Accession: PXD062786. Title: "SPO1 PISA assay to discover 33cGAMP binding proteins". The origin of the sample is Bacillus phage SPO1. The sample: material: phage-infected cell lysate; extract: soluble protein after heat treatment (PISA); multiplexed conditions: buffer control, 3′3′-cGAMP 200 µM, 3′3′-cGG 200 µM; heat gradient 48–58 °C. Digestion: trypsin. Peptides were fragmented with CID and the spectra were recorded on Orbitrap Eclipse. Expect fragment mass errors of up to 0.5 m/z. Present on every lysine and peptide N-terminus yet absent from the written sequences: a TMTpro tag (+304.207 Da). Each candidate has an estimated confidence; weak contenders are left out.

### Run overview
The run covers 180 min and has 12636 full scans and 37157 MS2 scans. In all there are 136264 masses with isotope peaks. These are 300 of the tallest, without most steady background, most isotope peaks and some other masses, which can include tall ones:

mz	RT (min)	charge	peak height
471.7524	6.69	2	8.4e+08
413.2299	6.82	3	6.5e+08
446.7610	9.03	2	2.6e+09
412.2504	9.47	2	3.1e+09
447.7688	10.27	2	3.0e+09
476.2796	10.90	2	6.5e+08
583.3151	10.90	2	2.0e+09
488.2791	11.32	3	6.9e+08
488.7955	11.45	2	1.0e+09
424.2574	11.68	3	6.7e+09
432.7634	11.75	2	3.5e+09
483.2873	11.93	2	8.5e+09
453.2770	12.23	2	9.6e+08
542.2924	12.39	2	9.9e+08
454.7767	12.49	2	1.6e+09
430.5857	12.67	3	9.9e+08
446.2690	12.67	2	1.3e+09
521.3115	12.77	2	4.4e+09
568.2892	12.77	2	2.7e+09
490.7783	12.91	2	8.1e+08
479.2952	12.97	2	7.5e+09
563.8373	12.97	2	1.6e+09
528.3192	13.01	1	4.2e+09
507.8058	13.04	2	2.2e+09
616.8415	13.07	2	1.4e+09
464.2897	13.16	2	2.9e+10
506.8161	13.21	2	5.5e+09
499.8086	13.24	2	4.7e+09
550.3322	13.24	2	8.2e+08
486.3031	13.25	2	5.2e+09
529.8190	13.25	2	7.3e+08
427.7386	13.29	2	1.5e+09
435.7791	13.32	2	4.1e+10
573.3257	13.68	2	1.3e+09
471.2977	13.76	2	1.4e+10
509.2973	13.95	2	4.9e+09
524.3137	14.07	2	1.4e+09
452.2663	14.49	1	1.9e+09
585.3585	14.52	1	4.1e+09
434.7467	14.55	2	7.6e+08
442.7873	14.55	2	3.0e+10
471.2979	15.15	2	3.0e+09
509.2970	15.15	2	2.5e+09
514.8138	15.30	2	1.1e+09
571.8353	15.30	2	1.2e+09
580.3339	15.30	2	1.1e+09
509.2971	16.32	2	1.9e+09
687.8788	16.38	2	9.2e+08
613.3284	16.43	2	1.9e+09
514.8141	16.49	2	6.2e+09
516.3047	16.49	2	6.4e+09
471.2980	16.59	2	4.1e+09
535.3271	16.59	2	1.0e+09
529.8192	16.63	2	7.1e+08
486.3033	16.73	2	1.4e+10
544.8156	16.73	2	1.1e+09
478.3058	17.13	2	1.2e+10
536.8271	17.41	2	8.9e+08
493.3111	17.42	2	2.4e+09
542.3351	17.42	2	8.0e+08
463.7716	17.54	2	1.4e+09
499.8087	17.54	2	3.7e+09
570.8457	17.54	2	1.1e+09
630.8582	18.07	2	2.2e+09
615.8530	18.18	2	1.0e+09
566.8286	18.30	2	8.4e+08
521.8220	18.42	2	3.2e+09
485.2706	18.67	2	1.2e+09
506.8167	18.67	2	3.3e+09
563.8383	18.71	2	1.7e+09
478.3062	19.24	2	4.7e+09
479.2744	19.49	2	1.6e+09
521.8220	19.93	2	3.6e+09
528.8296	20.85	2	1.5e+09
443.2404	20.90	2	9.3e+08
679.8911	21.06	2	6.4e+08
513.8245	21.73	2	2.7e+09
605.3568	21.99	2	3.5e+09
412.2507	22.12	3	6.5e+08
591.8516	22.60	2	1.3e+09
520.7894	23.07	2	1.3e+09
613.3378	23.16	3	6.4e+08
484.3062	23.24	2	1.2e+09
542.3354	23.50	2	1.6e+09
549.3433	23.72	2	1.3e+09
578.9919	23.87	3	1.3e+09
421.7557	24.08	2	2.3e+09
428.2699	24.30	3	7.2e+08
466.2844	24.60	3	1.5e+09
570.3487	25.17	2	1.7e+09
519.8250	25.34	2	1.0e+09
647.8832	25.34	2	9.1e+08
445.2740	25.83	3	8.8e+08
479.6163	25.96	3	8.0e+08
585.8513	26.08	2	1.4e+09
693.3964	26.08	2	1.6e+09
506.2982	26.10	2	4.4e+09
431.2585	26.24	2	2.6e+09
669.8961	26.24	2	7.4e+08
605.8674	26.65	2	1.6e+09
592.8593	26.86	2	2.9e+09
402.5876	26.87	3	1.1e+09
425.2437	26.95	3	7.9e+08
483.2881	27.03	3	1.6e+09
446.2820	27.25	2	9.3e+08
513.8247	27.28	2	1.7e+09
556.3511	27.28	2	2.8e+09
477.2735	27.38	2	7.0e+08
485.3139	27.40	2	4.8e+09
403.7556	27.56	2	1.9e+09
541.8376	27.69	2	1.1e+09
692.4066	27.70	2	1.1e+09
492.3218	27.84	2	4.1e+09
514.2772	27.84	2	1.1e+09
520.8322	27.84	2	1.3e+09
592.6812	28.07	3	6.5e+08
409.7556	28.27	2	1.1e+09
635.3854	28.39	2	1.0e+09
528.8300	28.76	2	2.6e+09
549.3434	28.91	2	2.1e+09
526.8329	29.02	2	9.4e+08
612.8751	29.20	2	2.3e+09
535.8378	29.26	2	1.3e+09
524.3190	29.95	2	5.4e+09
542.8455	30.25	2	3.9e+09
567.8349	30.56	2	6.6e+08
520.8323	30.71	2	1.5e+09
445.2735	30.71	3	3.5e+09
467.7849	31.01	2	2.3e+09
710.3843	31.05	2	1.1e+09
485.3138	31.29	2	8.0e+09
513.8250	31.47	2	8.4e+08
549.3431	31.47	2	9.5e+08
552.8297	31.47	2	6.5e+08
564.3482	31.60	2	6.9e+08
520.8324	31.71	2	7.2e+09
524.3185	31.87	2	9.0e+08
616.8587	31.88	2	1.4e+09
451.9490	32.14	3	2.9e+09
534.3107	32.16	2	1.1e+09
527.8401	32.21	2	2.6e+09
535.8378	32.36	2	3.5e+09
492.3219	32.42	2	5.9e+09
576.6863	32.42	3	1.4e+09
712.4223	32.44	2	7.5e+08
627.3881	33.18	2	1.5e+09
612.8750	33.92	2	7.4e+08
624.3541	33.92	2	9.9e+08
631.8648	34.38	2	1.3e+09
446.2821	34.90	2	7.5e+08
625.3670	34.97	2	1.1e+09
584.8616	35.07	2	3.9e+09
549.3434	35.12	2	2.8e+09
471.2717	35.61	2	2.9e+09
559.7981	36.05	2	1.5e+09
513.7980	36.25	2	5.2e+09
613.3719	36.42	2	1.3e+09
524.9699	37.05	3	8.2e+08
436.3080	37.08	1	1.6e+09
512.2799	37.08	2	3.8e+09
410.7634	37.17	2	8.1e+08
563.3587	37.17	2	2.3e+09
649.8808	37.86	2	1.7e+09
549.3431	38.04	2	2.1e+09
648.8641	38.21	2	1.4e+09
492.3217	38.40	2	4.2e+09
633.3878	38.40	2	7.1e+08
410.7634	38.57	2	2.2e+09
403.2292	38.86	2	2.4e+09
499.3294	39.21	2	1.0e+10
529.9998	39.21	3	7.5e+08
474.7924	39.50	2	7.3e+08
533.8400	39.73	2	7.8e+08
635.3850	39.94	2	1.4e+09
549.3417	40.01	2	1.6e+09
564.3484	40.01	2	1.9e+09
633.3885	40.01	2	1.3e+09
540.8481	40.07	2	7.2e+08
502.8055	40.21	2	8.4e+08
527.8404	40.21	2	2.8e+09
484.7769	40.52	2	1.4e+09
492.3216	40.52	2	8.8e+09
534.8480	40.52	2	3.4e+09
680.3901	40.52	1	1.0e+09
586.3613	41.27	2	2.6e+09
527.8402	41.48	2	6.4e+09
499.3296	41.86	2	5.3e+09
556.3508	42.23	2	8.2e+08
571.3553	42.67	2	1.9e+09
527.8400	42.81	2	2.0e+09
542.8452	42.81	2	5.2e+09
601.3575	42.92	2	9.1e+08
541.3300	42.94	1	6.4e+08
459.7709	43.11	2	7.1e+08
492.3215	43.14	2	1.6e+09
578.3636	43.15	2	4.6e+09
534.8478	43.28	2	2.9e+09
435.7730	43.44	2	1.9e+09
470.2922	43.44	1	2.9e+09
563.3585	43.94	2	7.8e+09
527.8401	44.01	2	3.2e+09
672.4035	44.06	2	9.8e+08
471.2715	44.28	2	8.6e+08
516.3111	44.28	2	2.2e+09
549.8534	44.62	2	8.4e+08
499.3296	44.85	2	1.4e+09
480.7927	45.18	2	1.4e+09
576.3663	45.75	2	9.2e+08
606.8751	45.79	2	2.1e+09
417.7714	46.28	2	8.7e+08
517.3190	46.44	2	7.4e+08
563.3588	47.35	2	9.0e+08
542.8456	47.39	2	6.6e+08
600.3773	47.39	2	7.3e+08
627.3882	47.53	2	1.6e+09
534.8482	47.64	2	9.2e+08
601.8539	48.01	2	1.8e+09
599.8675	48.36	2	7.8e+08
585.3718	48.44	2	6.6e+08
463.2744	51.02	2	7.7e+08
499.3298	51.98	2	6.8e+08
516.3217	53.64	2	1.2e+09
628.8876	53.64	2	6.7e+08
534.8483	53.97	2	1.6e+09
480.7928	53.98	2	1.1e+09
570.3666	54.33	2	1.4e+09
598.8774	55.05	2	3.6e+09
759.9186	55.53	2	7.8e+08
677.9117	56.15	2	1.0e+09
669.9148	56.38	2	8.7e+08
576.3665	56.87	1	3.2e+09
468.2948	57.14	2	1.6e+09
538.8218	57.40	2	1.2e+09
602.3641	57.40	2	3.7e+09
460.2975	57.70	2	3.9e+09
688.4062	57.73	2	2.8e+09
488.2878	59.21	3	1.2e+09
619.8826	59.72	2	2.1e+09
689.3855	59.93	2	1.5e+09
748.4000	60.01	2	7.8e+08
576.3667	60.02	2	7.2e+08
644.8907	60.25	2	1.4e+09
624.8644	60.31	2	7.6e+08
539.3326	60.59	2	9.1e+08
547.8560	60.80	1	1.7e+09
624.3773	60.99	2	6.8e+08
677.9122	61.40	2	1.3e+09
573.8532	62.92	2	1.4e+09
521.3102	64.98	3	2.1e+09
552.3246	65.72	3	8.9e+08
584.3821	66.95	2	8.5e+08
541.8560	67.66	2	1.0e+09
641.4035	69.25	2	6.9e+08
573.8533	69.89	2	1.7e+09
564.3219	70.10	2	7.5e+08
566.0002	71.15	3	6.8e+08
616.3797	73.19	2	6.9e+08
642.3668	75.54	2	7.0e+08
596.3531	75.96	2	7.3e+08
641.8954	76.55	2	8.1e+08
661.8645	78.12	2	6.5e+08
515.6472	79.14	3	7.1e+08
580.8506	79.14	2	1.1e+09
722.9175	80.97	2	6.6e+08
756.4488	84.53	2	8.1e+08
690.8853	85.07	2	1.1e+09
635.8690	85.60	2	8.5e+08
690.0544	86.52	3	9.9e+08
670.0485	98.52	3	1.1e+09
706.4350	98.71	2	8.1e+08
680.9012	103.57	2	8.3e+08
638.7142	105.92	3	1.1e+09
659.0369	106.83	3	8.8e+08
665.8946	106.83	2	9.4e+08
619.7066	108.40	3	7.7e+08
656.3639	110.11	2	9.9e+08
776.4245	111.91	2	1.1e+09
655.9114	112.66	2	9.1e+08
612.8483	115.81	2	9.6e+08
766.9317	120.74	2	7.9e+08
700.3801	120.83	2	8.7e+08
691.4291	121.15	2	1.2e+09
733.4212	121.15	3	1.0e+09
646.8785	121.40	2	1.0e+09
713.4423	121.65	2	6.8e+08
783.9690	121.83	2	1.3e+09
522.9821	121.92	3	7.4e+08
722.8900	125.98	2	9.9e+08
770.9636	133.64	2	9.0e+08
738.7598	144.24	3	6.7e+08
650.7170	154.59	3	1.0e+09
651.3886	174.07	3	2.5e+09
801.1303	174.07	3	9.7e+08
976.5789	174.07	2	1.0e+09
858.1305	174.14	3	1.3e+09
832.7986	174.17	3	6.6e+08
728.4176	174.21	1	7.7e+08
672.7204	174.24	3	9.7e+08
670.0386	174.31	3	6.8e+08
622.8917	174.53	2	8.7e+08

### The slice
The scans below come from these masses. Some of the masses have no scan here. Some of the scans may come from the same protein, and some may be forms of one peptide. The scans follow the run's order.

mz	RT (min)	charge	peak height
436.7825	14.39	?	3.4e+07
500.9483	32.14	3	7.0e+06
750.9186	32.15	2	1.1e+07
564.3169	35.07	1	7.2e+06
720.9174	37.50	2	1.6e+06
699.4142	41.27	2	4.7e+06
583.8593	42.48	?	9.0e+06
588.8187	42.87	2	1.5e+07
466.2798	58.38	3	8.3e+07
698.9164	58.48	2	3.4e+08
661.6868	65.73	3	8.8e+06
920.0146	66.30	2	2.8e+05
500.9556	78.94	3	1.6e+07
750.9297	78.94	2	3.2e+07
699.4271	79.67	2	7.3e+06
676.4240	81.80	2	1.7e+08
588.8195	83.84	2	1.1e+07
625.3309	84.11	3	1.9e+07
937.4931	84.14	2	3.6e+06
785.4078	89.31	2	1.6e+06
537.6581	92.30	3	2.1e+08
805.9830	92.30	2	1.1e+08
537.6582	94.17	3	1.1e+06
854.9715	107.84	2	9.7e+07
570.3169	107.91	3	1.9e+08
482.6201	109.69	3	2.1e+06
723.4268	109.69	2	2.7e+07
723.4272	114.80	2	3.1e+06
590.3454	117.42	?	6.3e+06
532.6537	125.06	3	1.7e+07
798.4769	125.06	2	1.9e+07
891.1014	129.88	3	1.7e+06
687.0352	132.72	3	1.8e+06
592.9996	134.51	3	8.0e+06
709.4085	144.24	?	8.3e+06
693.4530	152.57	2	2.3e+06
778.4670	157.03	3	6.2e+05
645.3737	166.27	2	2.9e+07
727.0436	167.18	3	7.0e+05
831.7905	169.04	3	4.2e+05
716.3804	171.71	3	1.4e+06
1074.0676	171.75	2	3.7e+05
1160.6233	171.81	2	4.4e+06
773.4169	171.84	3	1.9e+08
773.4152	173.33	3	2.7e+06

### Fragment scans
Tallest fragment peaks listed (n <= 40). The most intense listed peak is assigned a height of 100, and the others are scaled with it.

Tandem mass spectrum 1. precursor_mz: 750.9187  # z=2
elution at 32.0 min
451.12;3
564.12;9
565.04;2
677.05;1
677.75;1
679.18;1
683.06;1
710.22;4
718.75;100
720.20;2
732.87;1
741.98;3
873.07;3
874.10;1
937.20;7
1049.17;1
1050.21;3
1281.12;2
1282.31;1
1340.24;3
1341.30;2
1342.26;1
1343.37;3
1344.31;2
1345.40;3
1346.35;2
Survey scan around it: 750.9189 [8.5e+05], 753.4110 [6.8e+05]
Peak annotations: 451.12 (y1 +K); 564.12 (y2 +I); 679.18 (y3 +D); 937.20 (b5); 1050.21 (b6 +I); 677.05 (b3-NH3); 565.04 (y2 13C)
Ranked matches: {"M[Oxidation]NQQDIK": "90%"}

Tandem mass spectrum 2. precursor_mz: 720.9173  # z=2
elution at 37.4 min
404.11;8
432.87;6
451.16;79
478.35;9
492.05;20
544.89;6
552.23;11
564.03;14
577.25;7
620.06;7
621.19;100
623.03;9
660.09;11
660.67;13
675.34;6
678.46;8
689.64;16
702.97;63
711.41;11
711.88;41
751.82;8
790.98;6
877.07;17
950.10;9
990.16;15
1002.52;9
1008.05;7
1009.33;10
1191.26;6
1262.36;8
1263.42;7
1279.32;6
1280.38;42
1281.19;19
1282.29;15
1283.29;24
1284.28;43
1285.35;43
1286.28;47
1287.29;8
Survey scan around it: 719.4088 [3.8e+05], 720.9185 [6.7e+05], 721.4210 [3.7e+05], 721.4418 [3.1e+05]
Peak annotations: 451.16 (y1 +K); 564.03 (y2 +L); 877.07 (b6); 990.16 (b7 +L); 660.09 (y3-H2O); 492.05 (a3); 711.88 (p-H2O++)
Ranked matches: {"GASENNLK": "45%"}

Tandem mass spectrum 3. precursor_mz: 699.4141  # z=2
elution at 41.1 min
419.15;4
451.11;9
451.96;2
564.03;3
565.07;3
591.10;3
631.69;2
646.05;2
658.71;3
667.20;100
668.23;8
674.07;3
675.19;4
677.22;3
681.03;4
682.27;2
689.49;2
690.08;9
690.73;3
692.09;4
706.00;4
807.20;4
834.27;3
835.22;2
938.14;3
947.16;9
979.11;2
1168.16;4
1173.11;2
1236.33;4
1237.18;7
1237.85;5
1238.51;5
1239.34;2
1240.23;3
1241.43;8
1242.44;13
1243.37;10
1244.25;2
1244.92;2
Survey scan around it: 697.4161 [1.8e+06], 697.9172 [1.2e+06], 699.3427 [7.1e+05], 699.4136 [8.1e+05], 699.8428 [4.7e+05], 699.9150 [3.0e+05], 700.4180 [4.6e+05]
Peak annotations: 451.11 (y1 +K); 564.03 (y2 +I); 692.09 (y3 +Q); 807.20 (y4 +D); 419.15 (b1 +N); 591.10 (b3 +TA); 706.00 (b4 +D); 834.27 (b5 +Q); 947.16 (b6 +I); 675.19 (y3-NH3); 690.08 (p-H2O++); 451.96 (y1 13C)
Ranked matches: {"NTADQIK": "98%"}

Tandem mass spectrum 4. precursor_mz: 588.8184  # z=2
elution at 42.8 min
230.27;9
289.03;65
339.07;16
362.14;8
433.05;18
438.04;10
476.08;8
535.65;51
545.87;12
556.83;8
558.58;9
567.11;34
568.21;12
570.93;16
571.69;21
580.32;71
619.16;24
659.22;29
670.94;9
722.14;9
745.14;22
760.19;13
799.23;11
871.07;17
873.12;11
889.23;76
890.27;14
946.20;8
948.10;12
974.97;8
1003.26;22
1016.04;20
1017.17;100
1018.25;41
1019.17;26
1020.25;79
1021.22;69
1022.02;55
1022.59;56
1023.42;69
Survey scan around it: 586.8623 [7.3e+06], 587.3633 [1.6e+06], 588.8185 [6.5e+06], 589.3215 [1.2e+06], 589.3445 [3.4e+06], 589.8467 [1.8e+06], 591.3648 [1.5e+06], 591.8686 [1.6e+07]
Peak annotations: nothing assigned
Ranked matches: not identified

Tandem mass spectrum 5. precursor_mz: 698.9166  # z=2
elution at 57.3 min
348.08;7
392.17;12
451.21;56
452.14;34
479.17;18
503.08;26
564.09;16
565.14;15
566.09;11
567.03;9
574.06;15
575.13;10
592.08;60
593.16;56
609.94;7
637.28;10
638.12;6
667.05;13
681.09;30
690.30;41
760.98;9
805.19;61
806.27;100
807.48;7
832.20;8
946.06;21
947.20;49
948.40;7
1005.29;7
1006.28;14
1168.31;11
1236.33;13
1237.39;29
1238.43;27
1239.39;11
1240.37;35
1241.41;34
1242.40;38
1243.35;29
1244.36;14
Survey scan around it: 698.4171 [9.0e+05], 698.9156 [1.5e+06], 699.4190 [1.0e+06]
Peak annotations: 451.21 (y1 +K); 637.28 (y3 +AD); 805.19 (y5 +PA); 1005.29 (y7 +SI); 503.08 (y7++); 392.17 (b1 +S); 479.17 (b2 +S); 592.08 (b3 +I); 946.06 (b7); 574.06 (b3-H2O); 564.09 (a3)
Ranked matches: {"SSIPAADK": "99%"}

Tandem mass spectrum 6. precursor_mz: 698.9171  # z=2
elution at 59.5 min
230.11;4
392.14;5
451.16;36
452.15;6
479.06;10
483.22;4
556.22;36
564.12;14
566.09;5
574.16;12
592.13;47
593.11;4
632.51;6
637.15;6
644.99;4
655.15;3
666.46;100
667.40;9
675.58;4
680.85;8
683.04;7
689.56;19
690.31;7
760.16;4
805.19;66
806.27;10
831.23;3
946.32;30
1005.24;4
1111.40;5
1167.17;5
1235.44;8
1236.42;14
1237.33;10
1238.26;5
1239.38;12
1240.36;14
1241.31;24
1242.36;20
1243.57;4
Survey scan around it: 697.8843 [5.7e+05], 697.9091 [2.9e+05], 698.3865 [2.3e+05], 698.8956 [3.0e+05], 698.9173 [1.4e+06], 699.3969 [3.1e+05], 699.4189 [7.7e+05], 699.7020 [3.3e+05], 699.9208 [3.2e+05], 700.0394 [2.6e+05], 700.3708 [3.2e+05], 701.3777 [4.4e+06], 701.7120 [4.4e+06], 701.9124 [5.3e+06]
Same precursor as scan 5, but 2 min later. Shared peaks include that scan's b1, b2, b3, b7, y1, y3 and y5.
Peak annotations: 451.16 (y1 +K); 566.09 (y2 +D); 637.15 (y3 +A); 805.19 (y5 +PA); 392.14 (b1 +S); 479.06 (b2 +S); 592.13 (b3 +I); 760.16 (b5 +PA); 831.23 (b6 +A); 946.32 (b7 +D); 574.16 (b3-H2O); 564.12 (a3); 689.56 (p-H2O++); 452.15 (y1 13C); 593.11 (b3 13C); 806.27 (y5 13C)
Ranked matches: {"SSIPAADK": "99%"}

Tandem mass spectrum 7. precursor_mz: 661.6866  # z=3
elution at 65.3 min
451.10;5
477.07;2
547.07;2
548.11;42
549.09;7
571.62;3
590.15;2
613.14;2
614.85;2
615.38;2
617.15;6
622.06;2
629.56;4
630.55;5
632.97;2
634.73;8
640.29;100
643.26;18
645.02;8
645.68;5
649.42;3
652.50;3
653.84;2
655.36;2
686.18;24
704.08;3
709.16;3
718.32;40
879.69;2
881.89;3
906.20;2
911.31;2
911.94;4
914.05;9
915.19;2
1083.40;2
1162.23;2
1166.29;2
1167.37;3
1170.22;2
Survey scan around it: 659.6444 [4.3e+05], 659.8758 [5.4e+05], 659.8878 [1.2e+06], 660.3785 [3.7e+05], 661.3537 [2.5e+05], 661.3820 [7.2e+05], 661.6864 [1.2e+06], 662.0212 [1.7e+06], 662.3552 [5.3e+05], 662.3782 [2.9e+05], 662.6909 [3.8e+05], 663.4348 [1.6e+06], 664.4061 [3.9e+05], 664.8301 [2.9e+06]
Peak annotations: 451.10 (y1 +K); 548.11 (y2 +P); 571.62 (y7++); 1083.40 (b6); 1170.22 (b7 +S); 718.32 (b9++ +HQ); 709.16 (b9-H2O++); 549.09 (y2 13C)
Ranked matches: {"YM[Oxidation]PEELSHQPK": "99%"}

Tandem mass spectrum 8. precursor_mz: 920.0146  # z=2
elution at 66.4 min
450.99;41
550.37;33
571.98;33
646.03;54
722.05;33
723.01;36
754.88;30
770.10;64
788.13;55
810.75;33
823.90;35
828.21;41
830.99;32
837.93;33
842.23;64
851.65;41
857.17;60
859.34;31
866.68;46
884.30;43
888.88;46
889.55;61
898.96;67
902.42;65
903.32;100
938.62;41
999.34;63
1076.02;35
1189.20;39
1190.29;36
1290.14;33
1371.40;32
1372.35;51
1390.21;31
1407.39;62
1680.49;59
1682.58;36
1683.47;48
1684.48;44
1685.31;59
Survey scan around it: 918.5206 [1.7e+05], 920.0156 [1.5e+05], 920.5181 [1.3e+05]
Peak annotations: 450.99 (y1 +K); 550.37 (y2 +V); 722.05 (y4 +AT); 770.10 (b4)
Ranked matches: {"EHQAAFEATVK": "90%"}

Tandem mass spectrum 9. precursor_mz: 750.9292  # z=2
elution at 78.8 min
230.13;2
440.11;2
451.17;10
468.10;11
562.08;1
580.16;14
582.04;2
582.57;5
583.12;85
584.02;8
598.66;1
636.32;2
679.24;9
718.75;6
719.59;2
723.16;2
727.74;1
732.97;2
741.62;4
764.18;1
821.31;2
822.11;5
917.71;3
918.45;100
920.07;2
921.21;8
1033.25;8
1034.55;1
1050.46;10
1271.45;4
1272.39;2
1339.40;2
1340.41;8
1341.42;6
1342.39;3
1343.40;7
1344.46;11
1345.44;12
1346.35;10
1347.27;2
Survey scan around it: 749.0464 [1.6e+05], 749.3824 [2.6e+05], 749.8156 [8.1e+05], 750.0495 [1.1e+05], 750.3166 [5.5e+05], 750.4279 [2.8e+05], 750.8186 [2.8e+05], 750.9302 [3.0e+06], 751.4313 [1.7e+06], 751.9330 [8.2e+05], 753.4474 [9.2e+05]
Peak annotations: 451.17 (y1 +K); 580.16 (y2 +E); 679.24 (y3 +V); 821.31 (y5 +AA); 918.45 (y6 +P); 468.10 (b1 +Y); 583.12 (b2 +D); 822.11 (b5 +PAA); 921.21 (b6 +V); 1050.46 (b7 +E); 440.11 (a1); 1033.25 (y7 or b7-NH3); 741.62 (p-H2O++); 584.02 (b2 13C)
Ranked matches: {"YDPAAVEK": "99%"}

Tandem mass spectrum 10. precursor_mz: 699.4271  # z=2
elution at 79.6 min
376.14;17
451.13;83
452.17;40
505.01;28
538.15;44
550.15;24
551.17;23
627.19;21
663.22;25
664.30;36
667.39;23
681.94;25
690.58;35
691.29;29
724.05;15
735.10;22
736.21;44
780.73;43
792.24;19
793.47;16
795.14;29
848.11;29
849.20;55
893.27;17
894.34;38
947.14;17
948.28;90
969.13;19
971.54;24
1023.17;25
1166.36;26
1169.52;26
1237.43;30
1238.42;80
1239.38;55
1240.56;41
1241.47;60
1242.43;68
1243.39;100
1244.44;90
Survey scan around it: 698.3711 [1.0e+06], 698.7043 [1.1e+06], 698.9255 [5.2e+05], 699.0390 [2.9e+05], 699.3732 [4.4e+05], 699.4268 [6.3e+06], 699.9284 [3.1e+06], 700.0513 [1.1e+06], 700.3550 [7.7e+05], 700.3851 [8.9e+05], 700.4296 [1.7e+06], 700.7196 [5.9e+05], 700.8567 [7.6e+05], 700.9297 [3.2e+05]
Peak annotations: 451.13 (y1 +K); 550.15 (y2 +V); 663.22 (y3 +L); 792.24 (y4 +E); 893.27 (y5 +T); 376.14 (b1 +A); 505.01 (b2 +E); 735.10 (b4 +TE); 848.11 (b5 +L); 947.14 (b6 +V); 690.58 (p-H2O++)
Ranked matches: {"AETELVK": "98%"}

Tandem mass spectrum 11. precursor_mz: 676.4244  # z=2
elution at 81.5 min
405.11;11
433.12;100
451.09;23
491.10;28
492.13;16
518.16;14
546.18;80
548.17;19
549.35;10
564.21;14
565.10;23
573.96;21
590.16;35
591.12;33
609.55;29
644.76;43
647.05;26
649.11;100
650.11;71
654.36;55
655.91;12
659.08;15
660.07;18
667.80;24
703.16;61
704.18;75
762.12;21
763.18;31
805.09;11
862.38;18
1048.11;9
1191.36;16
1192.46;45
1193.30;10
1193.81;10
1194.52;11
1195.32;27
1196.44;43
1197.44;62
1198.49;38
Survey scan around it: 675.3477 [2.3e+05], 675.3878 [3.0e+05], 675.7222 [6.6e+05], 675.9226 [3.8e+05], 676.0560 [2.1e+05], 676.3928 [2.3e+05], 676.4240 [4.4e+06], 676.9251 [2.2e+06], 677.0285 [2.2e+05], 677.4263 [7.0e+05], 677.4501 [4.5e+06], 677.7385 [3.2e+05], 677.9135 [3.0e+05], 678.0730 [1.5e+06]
Peak annotations: 451.09 (y1 +K); 649.11 (y3 +PT); 491.10 (b2 +GE); 590.16 (b3 +V); 703.16 (b4 +L); 433.12 (y1-H2O)
Ranked matches: {"GEVLPTK": "75%"}

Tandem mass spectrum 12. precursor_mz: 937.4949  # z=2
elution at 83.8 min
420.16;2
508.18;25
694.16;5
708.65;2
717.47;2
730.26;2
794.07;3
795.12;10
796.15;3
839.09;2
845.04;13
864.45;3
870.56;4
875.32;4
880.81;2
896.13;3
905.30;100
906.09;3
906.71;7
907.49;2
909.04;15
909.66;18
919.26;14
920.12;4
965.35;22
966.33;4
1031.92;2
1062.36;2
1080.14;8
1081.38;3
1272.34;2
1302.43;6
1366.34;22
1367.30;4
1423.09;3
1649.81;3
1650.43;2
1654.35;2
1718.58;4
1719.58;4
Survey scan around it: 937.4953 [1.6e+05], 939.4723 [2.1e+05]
Peak annotations: 508.18 (y2 +GK); 694.16 (y4 +AD); 795.12 (y5 +T); 965.35 (y7 +GI); 1080.14 (y8 +D); 420.16 (b1 +D); 794.07 (b4 +M[Oxidation]NI); 909.04 (b5 +D); 1366.34 (b10); 796.15 (y5 13C); 1367.30 (b10 13C)
Ranked matches: {"DM[Oxidation]NIDGITADGK": "99%"}

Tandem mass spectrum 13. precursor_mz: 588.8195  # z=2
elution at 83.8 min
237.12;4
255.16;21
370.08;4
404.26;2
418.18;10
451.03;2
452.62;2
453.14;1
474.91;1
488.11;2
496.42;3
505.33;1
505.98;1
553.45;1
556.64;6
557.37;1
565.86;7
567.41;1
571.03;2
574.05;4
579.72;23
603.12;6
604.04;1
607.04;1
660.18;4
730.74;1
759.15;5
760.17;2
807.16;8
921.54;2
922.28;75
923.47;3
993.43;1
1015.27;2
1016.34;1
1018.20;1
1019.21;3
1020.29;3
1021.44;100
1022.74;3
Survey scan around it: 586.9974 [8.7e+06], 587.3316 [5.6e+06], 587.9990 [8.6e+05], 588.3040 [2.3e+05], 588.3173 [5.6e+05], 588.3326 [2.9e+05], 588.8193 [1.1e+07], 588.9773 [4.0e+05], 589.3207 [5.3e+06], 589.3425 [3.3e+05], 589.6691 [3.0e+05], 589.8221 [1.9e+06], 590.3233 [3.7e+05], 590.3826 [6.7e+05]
Peak annotations: 255.16 (y2 +VH); 370.08 (y3 +D); 574.05 (y5 +GF); 759.15 (y7 +GQ); 418.18 (b1 +I); 603.12 (b3 +GQ); 660.18 (b4 +G); 807.16 (b5 +F); 922.28 (b6 +D); 1021.44 (b7 +V); 237.12 (y2-H2O); 579.72 (p-H2O++); 604.04 (b3 13C); 760.17 (y7 13C); 923.47 (b6 13C)
Ranked matches: {"IGQGFDVH": "99%"}

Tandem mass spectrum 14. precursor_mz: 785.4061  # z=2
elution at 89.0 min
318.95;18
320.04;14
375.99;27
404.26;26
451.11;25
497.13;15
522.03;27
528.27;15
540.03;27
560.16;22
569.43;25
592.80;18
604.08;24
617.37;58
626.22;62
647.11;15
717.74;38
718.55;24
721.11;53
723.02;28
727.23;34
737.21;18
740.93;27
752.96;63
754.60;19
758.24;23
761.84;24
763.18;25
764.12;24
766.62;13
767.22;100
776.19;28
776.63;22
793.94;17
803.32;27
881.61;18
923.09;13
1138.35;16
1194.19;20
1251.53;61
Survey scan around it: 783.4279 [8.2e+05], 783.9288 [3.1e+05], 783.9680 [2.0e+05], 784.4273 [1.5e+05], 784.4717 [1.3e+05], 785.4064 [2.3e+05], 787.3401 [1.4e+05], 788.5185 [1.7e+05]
Peak annotations: 318.95 (y3 +SNV); 647.11 (y6 +NTI); 375.99 (b1 +A); 560.16 (b3 +AI); 1138.35 (b8); 1251.53 (b9 +I); 758.24 (y7-H2O)
Ranked matches: {"AAIM[Oxidation]SENTISNV": "99%"}

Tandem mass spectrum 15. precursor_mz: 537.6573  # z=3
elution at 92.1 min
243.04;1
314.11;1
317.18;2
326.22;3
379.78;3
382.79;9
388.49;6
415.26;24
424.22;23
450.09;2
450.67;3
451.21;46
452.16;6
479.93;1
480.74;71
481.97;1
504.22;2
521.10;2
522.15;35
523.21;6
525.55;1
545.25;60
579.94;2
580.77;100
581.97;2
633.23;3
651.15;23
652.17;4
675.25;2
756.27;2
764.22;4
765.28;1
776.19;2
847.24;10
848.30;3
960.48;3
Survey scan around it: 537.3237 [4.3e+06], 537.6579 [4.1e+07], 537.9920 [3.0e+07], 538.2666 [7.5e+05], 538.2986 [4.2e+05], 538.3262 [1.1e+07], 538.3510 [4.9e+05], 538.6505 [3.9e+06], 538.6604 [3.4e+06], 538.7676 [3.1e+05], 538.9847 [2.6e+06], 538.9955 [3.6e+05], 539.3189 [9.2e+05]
Peak annotations: 451.21 (y1 +K); 522.15 (y2 +A); 651.15 (y3 +E); 326.22 (y3++); 764.22 (y4 +I); 382.79 (y4++); 675.25 (b4); 776.19 (b5 +T); 388.49 (b5++); 847.24 (b6 +A); 424.22 (b6++); 960.48 (b7 +I); 480.74 (b7++); 545.25 (b8++ +E); 580.77 (b9++ +A); 633.23 (y3-H2O); 415.26 (b6-H2O++); 452.16 (y1 13C); 523.21 (y2 13C); 652.17 (y3 13C); 765.28 (y4 13C); 848.30 (b6 13C)
Ranked matches: {"EVAATAIEAK": "99%"}

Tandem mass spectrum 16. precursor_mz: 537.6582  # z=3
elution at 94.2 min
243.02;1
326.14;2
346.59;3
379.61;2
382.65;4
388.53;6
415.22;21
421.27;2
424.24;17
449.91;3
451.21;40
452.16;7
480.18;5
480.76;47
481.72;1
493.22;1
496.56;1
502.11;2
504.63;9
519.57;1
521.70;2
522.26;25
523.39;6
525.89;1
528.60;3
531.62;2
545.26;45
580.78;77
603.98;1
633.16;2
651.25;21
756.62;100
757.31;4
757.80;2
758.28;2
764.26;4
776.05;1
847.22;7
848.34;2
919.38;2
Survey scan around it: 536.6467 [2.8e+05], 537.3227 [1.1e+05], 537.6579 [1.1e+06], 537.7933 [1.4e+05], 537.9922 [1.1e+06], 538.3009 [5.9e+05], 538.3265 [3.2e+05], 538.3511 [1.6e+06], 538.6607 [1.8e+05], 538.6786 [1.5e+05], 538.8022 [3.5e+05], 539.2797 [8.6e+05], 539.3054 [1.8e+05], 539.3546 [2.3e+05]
The same precursor as scan 15, but 2 min later. Recurring here: that scan's b7++, b8++, b9++, y1, y2, y3, y4 and y4++.
Peak annotations: 451.21 (y1 +K); 522.26 (y2 +A); 651.25 (y3 +E); 764.26 (y4 +I); 382.65 (y4++); 504.63 (y7++ +ATA); 388.53 (b5++); 847.22 (b6 +A); 424.24 (b6++); 480.76 (b7++ +I); 545.26 (b8++ +E); 580.78 (b9++ +A); 415.22 (b6-H2O++); 452.16 (y1 13C); 523.39 (y2 13C); 848.34 (b6 13C)
Ranked matches: {"EVAATAIEAK": "99%"}

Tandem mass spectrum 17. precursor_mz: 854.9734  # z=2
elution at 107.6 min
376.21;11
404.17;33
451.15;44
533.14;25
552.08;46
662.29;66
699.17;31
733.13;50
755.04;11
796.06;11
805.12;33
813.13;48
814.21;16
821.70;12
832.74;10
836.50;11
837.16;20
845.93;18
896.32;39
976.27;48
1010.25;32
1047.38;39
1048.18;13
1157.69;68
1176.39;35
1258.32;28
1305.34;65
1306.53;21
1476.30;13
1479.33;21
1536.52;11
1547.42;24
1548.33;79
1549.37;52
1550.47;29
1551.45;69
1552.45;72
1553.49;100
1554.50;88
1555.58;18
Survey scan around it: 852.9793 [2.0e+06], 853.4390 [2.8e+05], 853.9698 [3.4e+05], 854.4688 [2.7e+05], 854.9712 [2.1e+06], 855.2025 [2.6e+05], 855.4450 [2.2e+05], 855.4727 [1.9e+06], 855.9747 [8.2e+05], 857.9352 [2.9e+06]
Peak annotations: 451.15 (y1 +K); 552.08 (y2 +T); 699.17 (y3 +F); 813.13 (y4 +N); 976.27 (y5 +Y); 1047.38 (y6 +A); 1176.39 (y7 +E); 1305.34 (y8 +E); 404.17 (b1 +V); 533.14 (b2 +E); 662.29 (b3 +E); 733.13 (b4 +A); 896.32 (b5 +Y); 1010.25 (b6 +N); 1258.32 (b8 +FT); 376.21 (a1); 845.93 (p-H2O++); 814.21 (y4 13C); 1048.18 (y6 13C); 1306.53 (y8 13C)
Ranked matches: {"VEEAYNFTK": "99%"}

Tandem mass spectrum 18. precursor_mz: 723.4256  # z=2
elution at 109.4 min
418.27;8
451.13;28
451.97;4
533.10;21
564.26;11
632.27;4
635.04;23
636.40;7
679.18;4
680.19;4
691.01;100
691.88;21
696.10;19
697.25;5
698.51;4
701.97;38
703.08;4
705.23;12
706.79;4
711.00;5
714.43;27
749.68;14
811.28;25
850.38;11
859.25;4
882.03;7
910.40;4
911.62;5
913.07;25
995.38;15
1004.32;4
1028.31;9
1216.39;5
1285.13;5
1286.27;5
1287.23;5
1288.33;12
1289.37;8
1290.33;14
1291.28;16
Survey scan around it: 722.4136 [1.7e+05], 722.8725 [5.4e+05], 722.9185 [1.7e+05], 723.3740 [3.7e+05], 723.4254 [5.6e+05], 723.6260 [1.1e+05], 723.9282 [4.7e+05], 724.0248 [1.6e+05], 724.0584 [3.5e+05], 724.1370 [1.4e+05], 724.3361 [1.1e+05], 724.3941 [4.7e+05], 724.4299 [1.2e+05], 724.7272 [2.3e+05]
Peak annotations: 451.13 (y1 +K); 564.26 (y2 +I); 635.04 (y3 +A); 913.07 (y5 +YD); 1028.31 (y6 +D); 418.27 (b1 +I); 533.10 (b2 +D); 696.10 (b3 +Y); 811.28 (b4 +D); 995.38 (b6 +AI); 679.18 (b3-NH3); 714.43 (p-H2O++); 451.97 (y1 13C); 697.25 (b3 13C)
Ranked matches: {"IDYDAIK": "98%"}

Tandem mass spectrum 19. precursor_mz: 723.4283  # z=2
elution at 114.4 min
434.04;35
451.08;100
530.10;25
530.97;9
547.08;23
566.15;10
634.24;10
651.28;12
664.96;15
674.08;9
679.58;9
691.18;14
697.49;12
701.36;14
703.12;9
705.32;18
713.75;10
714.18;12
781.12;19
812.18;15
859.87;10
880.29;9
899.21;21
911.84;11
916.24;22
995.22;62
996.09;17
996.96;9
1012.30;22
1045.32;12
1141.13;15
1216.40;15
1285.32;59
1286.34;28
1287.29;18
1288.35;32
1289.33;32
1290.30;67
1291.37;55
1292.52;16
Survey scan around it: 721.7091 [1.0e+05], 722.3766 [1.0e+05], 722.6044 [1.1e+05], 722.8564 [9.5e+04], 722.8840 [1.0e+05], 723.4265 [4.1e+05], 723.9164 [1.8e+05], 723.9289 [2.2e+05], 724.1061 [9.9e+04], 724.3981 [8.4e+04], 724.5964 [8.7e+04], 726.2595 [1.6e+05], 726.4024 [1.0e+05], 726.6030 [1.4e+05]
Peak annotations: 451.08 (y1 +K); 566.15 (y2 +D); 812.18 (y4 +FV); 899.21 (y5 +S); 1012.30 (y6 +I); 434.04 (b1 +E); 547.08 (b2 +I); 634.24 (b3 +S); 781.12 (b4 +F); 880.29 (b5 +V); 995.22 (b6 +D); 714.18 (p-H2O++); 996.09 (b6 13C)
Ranked matches: {"EISFVDK": "99%"}

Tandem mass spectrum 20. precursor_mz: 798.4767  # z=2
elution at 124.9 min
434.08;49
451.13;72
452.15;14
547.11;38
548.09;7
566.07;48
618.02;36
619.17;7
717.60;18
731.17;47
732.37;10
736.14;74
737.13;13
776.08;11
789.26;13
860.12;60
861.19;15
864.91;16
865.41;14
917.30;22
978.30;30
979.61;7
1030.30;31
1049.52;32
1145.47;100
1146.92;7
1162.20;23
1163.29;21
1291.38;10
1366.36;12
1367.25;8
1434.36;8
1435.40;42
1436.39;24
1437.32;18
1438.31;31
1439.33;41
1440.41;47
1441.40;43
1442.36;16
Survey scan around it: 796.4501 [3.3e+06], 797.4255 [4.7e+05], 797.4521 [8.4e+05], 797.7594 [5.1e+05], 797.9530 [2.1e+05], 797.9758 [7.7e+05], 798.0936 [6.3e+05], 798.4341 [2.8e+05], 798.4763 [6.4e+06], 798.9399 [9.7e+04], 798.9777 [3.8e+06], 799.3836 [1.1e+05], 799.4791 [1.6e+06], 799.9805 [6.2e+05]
Peak annotations: 451.13 (y1 +K); 566.07 (y2 +D); 736.14 (y4 +GI); 865.41 (y5 +E); 978.30 (y6 +L); 1049.52 (y7 +A); 434.08 (b1 +E); 547.11 (b2 +I); 618.02 (b3 +A); 731.17 (b4 +L); 860.12 (b5 +E); 917.30 (b6 +G); 1030.30 (b7 +I); 1145.47 (b8 +D); 789.26 (p-H2O++); 452.15 (y1 13C); 619.17 (b3 13C); 737.13 (y4 13C); 861.19 (b5 13C)
Ranked matches: {"EIALEGIDK": "99%"}

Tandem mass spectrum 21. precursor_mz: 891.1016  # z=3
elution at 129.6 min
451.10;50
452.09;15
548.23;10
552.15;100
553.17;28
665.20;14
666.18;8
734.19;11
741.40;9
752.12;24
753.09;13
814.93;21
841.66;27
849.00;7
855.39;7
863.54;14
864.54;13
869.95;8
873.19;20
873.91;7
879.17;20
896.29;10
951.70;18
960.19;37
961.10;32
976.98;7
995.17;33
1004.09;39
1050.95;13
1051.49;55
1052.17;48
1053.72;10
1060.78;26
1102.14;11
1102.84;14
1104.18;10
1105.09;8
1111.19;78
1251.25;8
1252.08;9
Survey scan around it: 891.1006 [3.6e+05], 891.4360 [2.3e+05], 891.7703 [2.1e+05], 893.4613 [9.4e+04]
Peak annotations: 451.10 (y1 +K); 552.15 (y2 +T); 665.20 (y3 +L); 752.12 (y4 +S); 1104.18 (b6); 1251.25 (b7 +F); 741.40 (b9++ +DD); 814.93 (b10++ +M[Oxidation]); 896.29 (b11++ +Y); 960.19 (b12++ +Q); 1004.09 (b13++ +S); 1060.78 (b14++ +L); 1111.19 (b15++ +T); 734.19 (y4-H2O); 1051.49 (b14-H2O++); 452.09 (y1 13C); 553.17 (y2 13C); 753.09 (y4 13C); 1105.09 (b6 13C)
Ranked matches: {"QWNDQQFDDM[Oxidation]YQSLTK": "90%"}

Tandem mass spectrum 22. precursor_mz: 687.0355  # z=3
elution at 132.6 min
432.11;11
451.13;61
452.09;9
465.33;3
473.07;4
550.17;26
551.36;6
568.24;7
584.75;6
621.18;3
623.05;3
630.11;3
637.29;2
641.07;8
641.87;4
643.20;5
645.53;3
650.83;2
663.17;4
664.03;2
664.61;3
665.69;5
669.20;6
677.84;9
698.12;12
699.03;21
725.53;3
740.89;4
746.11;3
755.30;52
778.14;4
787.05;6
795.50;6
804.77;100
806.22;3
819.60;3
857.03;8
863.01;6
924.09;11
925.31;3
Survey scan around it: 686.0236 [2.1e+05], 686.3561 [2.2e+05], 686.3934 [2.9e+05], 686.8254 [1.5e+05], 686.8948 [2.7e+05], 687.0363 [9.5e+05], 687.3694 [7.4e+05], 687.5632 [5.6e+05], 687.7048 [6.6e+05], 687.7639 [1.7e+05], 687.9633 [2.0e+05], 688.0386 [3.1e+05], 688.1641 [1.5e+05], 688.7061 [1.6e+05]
Peak annotations: 451.13 (y1 +K); 550.17 (y2 +V); 663.17 (y3 +L); 568.24 (y7++); 924.09 (b5); 699.03 (b9++); 755.30 (b10++ +L); 804.77 (b11++ +V); 452.09 (y1 13C); 551.36 (y2 13C)
Ranked matches: {"EDVM[Oxidation]EPM[Oxidation]IDLVK": "99%"}

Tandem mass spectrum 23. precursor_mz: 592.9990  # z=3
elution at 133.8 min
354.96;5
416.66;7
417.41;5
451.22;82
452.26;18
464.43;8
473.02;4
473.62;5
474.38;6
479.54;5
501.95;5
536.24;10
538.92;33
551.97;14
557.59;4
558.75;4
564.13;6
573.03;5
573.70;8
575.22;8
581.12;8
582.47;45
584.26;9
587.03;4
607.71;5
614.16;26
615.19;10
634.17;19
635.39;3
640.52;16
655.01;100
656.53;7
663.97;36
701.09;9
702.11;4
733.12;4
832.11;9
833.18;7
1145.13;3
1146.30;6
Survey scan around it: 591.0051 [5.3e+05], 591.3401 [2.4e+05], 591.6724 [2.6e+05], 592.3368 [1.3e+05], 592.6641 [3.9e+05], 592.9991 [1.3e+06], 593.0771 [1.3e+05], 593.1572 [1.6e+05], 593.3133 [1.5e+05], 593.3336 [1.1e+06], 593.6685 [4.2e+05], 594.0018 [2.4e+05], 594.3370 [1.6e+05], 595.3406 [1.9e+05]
Peak annotations: 451.22 (y1 +K); 614.16 (y2 +Y); 701.09 (y3 +S); 473.02 (y5++ +DE); 733.12 (b4); 832.11 (b5 +V); 416.66 (b5++); 474.38 (b6++ +D); 538.92 (b7++ +E); 582.47 (b8++ +S); 663.97 (b9++ +Y); 655.01 (b9-H2O++); 573.70 (b8-H2O++ or b8-NH3++); 587.03 (p-H2O+++); 452.26 (y1 13C); 615.19 (y2 13C); 702.11 (y3 13C)
Ranked matches: {"ISDLVDESYK": "99%"}

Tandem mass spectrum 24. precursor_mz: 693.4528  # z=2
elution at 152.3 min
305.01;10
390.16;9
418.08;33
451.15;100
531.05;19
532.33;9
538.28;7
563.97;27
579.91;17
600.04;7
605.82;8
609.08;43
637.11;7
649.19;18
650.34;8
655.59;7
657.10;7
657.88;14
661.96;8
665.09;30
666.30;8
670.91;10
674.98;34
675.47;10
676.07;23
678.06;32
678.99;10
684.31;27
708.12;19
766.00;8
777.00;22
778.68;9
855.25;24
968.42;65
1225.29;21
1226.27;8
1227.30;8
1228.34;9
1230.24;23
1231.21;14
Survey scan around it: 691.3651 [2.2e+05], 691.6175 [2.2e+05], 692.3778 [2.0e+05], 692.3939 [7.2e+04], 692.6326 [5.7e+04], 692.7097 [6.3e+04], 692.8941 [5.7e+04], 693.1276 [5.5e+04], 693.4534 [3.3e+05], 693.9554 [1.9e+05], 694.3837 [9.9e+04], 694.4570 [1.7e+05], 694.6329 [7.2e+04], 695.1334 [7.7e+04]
Peak annotations: 451.15 (y1 +K); 609.08 (y3 +GT); 708.12 (y4 +V); 855.25 (y5 +F); 968.42 (y6 +L); 418.08 (b1 +I); 531.05 (b2 +L); 678.06 (b3 +F); 390.16 (a1); 684.31 (p-H2O++); 678.99 (b3 13C)
Ranked matches: {"ILFVGTK": "95%"}

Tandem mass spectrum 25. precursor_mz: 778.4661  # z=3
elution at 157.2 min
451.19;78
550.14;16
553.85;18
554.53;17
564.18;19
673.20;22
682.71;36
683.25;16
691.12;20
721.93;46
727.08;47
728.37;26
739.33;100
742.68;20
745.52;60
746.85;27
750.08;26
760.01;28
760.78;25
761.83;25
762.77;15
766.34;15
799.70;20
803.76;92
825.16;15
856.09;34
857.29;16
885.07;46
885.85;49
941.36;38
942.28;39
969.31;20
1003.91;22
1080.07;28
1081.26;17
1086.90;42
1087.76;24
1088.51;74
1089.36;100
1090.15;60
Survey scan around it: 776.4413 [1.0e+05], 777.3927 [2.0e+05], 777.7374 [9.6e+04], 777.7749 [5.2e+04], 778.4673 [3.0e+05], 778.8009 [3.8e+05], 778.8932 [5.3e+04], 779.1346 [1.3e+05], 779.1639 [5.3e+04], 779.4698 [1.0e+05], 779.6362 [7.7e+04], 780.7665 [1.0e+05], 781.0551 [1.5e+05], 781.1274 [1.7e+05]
Peak annotations: 451.19 (y1 +K); 564.18 (y2 +L); 727.08 (y3 +Y); 856.09 (y4 +E); 969.31 (y5 +L); 550.14 (y6++ +E); 682.71 (b6++); 739.33 (b7++ +L); 803.76 (b8++ +E); 885.85 (b9++ +Y); 942.28 (b10++ +L); 1089.36 (b4-H2O)
Ranked matches: {"QKLEQELEYLK": "99%"}

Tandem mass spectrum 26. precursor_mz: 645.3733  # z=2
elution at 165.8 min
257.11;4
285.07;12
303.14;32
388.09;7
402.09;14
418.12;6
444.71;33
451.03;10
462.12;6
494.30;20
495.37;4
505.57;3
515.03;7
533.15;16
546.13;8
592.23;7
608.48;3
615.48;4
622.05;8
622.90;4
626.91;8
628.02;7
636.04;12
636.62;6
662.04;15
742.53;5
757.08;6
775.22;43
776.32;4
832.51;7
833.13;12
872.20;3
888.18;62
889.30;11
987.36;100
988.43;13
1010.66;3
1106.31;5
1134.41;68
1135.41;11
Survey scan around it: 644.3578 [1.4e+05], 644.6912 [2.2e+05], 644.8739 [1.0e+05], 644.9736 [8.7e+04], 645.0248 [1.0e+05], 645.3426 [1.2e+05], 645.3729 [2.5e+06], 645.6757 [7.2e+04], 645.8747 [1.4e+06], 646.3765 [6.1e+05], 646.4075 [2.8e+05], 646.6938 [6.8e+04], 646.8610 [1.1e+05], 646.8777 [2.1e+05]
Peak annotations: 303.14 (y2 +FH); 402.09 (y3 +V); 872.20 (y7); 418.12 (b1 +I); 533.15 (b2 +D); 662.04 (b3 +E); 775.22 (b4 +I); 888.18 (b5 +I); 987.36 (b6 +V); 1134.41 (b7 +F); 285.07 (y2-H2O); 636.04 (p-H2O++); 776.32 (b4 13C); 889.30 (b5 13C); 988.43 (b6 13C); 1135.41 (b7 13C)
Ranked matches: {"IDEIIVFH": "99%"}

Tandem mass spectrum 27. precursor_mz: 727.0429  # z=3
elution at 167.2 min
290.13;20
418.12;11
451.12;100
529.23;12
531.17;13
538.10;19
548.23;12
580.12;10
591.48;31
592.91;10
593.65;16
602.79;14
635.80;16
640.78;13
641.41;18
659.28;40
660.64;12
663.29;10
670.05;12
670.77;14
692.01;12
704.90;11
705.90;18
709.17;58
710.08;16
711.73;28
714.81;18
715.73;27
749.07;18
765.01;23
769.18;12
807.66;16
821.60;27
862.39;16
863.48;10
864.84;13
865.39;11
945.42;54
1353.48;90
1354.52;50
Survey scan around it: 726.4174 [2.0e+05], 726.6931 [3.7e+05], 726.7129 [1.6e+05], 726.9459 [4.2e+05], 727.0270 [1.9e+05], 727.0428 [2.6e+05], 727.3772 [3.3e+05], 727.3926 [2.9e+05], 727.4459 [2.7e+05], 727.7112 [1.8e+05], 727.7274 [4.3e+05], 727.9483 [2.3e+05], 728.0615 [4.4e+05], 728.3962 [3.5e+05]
Peak annotations: 290.13 (y2 +DR); 531.17 (y4 +QI); 749.07 (y5 +W[Dioxidation]); 862.39 (y6 +I); 711.73 (y11++); 418.12 (b1 +L); 538.10 (b7++); 602.79 (b8++ +E); 659.28 (b9++ +L); 715.73 (b10++ +I); 945.42 (b13++ +W[Dioxidation]QI); 529.23 (b7-H2O++); 863.48 (y6 13C)
Ranked matches: {"LPDQESTELIW[Dioxidation]QIDR": "40%"}

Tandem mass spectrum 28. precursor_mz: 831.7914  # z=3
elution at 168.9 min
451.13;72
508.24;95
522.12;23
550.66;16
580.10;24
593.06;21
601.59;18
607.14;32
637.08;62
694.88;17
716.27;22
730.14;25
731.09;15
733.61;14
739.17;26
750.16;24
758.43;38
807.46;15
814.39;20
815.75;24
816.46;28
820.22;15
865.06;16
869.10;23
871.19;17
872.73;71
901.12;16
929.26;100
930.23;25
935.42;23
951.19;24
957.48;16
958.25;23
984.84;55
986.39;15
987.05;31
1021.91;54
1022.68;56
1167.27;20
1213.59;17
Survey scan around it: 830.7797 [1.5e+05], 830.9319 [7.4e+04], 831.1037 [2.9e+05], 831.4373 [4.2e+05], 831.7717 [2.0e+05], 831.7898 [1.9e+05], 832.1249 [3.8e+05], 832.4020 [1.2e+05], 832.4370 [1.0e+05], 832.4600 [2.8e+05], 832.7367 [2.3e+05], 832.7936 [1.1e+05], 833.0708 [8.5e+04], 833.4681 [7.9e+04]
Peak annotations: 451.13 (y1 +K); 522.12 (y2 +A); 593.06 (y3 +A); 730.14 (y4 +H); 508.24 (y7++ +DAV); 815.75 (y13++); 872.73 (y14++ +D); 601.59 (b10++); 951.19 (b16++); 986.39 (b17++ +A); 1021.91 (b18++ +A); 731.09 (y4 13C)
Ranked matches: {"QTAGSDPAAVIYDAVHAAK": "90%"}

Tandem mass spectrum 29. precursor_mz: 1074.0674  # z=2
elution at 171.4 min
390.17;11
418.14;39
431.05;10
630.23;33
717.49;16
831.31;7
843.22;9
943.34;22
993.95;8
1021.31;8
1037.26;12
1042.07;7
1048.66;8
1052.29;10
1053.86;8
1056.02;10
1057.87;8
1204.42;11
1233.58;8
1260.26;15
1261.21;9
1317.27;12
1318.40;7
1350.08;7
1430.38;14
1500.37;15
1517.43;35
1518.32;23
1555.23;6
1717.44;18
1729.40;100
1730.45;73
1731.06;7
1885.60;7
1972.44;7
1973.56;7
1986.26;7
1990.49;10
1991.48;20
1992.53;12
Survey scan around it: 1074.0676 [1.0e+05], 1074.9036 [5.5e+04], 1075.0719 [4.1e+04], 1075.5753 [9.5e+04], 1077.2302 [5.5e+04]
Peak annotations: 943.34 (y7); 1260.26 (y10 +STE); 1517.43 (y12 +QE); 1729.40 (y14 +PD); 418.14 (b1 +L); 630.23 (b3 +PD); 1204.42 (b8); 1317.27 (b9 +L); 1430.38 (b10 +I); 1500.37 (y12-NH3); 390.17 (a1); 1261.21 (y10 13C); 1318.40 (b9 13C); 1518.32 (y12 13C); 1730.45 (y14 13C)
Ranked matches: {"LPDQESTELIWQIDR": "90%"}

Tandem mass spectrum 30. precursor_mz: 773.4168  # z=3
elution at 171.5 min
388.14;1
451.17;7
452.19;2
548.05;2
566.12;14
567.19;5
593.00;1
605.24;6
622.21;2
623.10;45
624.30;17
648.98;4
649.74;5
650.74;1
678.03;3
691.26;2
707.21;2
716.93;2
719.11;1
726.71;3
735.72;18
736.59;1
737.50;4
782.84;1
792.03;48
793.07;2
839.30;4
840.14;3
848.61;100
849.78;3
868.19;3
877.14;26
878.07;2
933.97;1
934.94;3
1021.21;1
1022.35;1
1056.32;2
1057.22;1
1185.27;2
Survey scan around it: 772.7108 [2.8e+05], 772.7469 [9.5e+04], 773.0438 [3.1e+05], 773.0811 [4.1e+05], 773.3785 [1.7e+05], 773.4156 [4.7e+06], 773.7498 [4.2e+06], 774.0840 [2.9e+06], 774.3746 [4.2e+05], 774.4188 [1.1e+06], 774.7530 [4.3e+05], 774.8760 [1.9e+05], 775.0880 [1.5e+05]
Peak annotations: 451.17 (y1 +K); 566.12 (y2 +D); 623.10 (y3 +G); 678.03 (b10++); 735.72 (b11++ +D); 792.03 (b12++ +L); 848.61 (b13++ +I); 877.14 (b14++ +G); 605.24 (y3-H2O); 839.30 (b13-H2O++); 452.19 (y1 13C); 567.19 (y2 13C); 624.30 (y3 13C)
Ranked matches: {"EETSTGFQLGDLIGDK": "99%"}

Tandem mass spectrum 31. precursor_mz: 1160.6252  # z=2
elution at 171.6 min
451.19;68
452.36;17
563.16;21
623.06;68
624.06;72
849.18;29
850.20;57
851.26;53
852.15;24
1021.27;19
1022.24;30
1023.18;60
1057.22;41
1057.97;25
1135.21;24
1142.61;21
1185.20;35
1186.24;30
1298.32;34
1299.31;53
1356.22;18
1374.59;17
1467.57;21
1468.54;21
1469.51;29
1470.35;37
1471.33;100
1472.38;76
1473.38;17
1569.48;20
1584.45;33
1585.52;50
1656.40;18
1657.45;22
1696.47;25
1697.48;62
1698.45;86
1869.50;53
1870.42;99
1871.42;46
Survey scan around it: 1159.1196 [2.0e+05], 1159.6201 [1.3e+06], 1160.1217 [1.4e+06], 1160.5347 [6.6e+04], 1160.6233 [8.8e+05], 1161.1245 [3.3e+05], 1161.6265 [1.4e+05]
Peak annotations: 451.19 (y1 +K); 623.06 (y3 +GD); 849.18 (y5 +LI); 1021.27 (y7 +GD); 563.16 (b2 +EE); 1469.51 (b11); 452.36 (y1 13C)
Ranked matches: {"EETSTGFQLGDLIGDK via the M+2 peak": "45%", "EETSTGFQ[Deamidated]LGDLIGDK via the M+1 peak": "5%"}
The 1 Da shift has two readings: isotope or deamidation.

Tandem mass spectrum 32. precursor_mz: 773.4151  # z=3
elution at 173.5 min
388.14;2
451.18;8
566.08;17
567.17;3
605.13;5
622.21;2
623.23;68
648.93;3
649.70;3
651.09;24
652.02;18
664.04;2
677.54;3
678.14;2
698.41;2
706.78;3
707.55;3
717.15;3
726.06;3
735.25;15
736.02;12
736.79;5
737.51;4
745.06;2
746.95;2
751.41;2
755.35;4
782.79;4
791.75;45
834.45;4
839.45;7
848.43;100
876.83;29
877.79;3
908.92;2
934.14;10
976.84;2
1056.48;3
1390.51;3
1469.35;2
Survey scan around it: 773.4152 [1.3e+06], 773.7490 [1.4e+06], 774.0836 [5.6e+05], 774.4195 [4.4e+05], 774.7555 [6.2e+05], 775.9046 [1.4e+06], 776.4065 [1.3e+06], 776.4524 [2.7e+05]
Same precursor as scan 30, but 2 min later. Recurring here: scan 30's b11++, b12++, b13++, b14++, y1, y2 and y3.
Peak annotations: 451.18 (y1 +K); 566.08 (y2 +D); 623.23 (y3 +G); 751.41 (b4); 1056.48 (b7 +TGF); 735.25 (b11++); 791.75 (b12++ +L); 848.43 (b13++ +I); 876.83 (b14++ +G); 605.13 (y3-H2O); 834.45 (b5-H2O); 782.79 (b12-H2O++); 839.45 (b13-H2O++); 934.14 (y15-H2O++ or b15++); 567.17 (y2 13C)
Ranked matches: {"EETSTGFQLGDLIGDK": "99%"}

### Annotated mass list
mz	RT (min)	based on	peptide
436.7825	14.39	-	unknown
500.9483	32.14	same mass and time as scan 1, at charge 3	M[Oxidation]NQQDIK
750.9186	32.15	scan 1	M[Oxidation]NQQDIK
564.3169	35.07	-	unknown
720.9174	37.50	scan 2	GASENNLK (only a guess)
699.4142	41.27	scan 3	NTADQIK
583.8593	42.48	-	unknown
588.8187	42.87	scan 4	unknown
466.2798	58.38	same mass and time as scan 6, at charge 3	SSIPAADK
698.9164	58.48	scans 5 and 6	SSIPAADK
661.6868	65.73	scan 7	YM[Oxidation]PEELSHQPK
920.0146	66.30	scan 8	EHQAAFEATVK
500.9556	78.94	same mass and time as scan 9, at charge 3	YDPAAVEK
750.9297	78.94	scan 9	YDPAAVEK
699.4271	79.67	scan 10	AETELVK
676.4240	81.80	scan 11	GEVLPTK (uncertain)
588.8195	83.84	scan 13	IGQGFDVH
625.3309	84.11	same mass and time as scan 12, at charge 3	DM[Oxidation]NIDGITADGK
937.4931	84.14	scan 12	DM[Oxidation]NIDGITADGK
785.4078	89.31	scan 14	AAIM[Oxidation]SENTISNV
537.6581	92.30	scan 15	EVAATAIEAK
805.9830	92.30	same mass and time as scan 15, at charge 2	EVAATAIEAK
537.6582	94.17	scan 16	EVAATAIEAK
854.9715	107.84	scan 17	VEEAYNFTK
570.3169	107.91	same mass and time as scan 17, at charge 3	VEEAYNFTK
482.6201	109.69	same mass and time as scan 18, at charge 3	IDYDAIK
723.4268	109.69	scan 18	IDYDAIK
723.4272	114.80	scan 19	EISFVDK
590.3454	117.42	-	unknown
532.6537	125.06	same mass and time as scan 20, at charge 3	EIALEGIDK
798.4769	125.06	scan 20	EIALEGIDK
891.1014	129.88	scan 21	QWNDQQFDDM[Oxidation]YQSLTK
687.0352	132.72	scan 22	EDVM[Oxidation]EPM[Oxidation]IDLVK
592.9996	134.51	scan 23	ISDLVDESYK
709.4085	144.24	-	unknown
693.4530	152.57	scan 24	ILFVGTK
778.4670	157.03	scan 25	QKLEQELEYLK
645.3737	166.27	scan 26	IDEIIVFH
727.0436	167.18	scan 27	LPDQESTELIW[Dioxidation]QIDR (only a guess)
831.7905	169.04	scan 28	QTAGSDPAAVIYDAVHAAK
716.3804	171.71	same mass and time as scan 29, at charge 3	LPDQESTELIWQIDR
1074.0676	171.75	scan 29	LPDQESTELIWQIDR
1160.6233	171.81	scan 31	EETSTGFQLGDLIGDK via the M+2 peak (only a guess)
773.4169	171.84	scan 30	EETSTGFQLGDLIGDK
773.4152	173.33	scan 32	EETSTGFQLGDLIGDK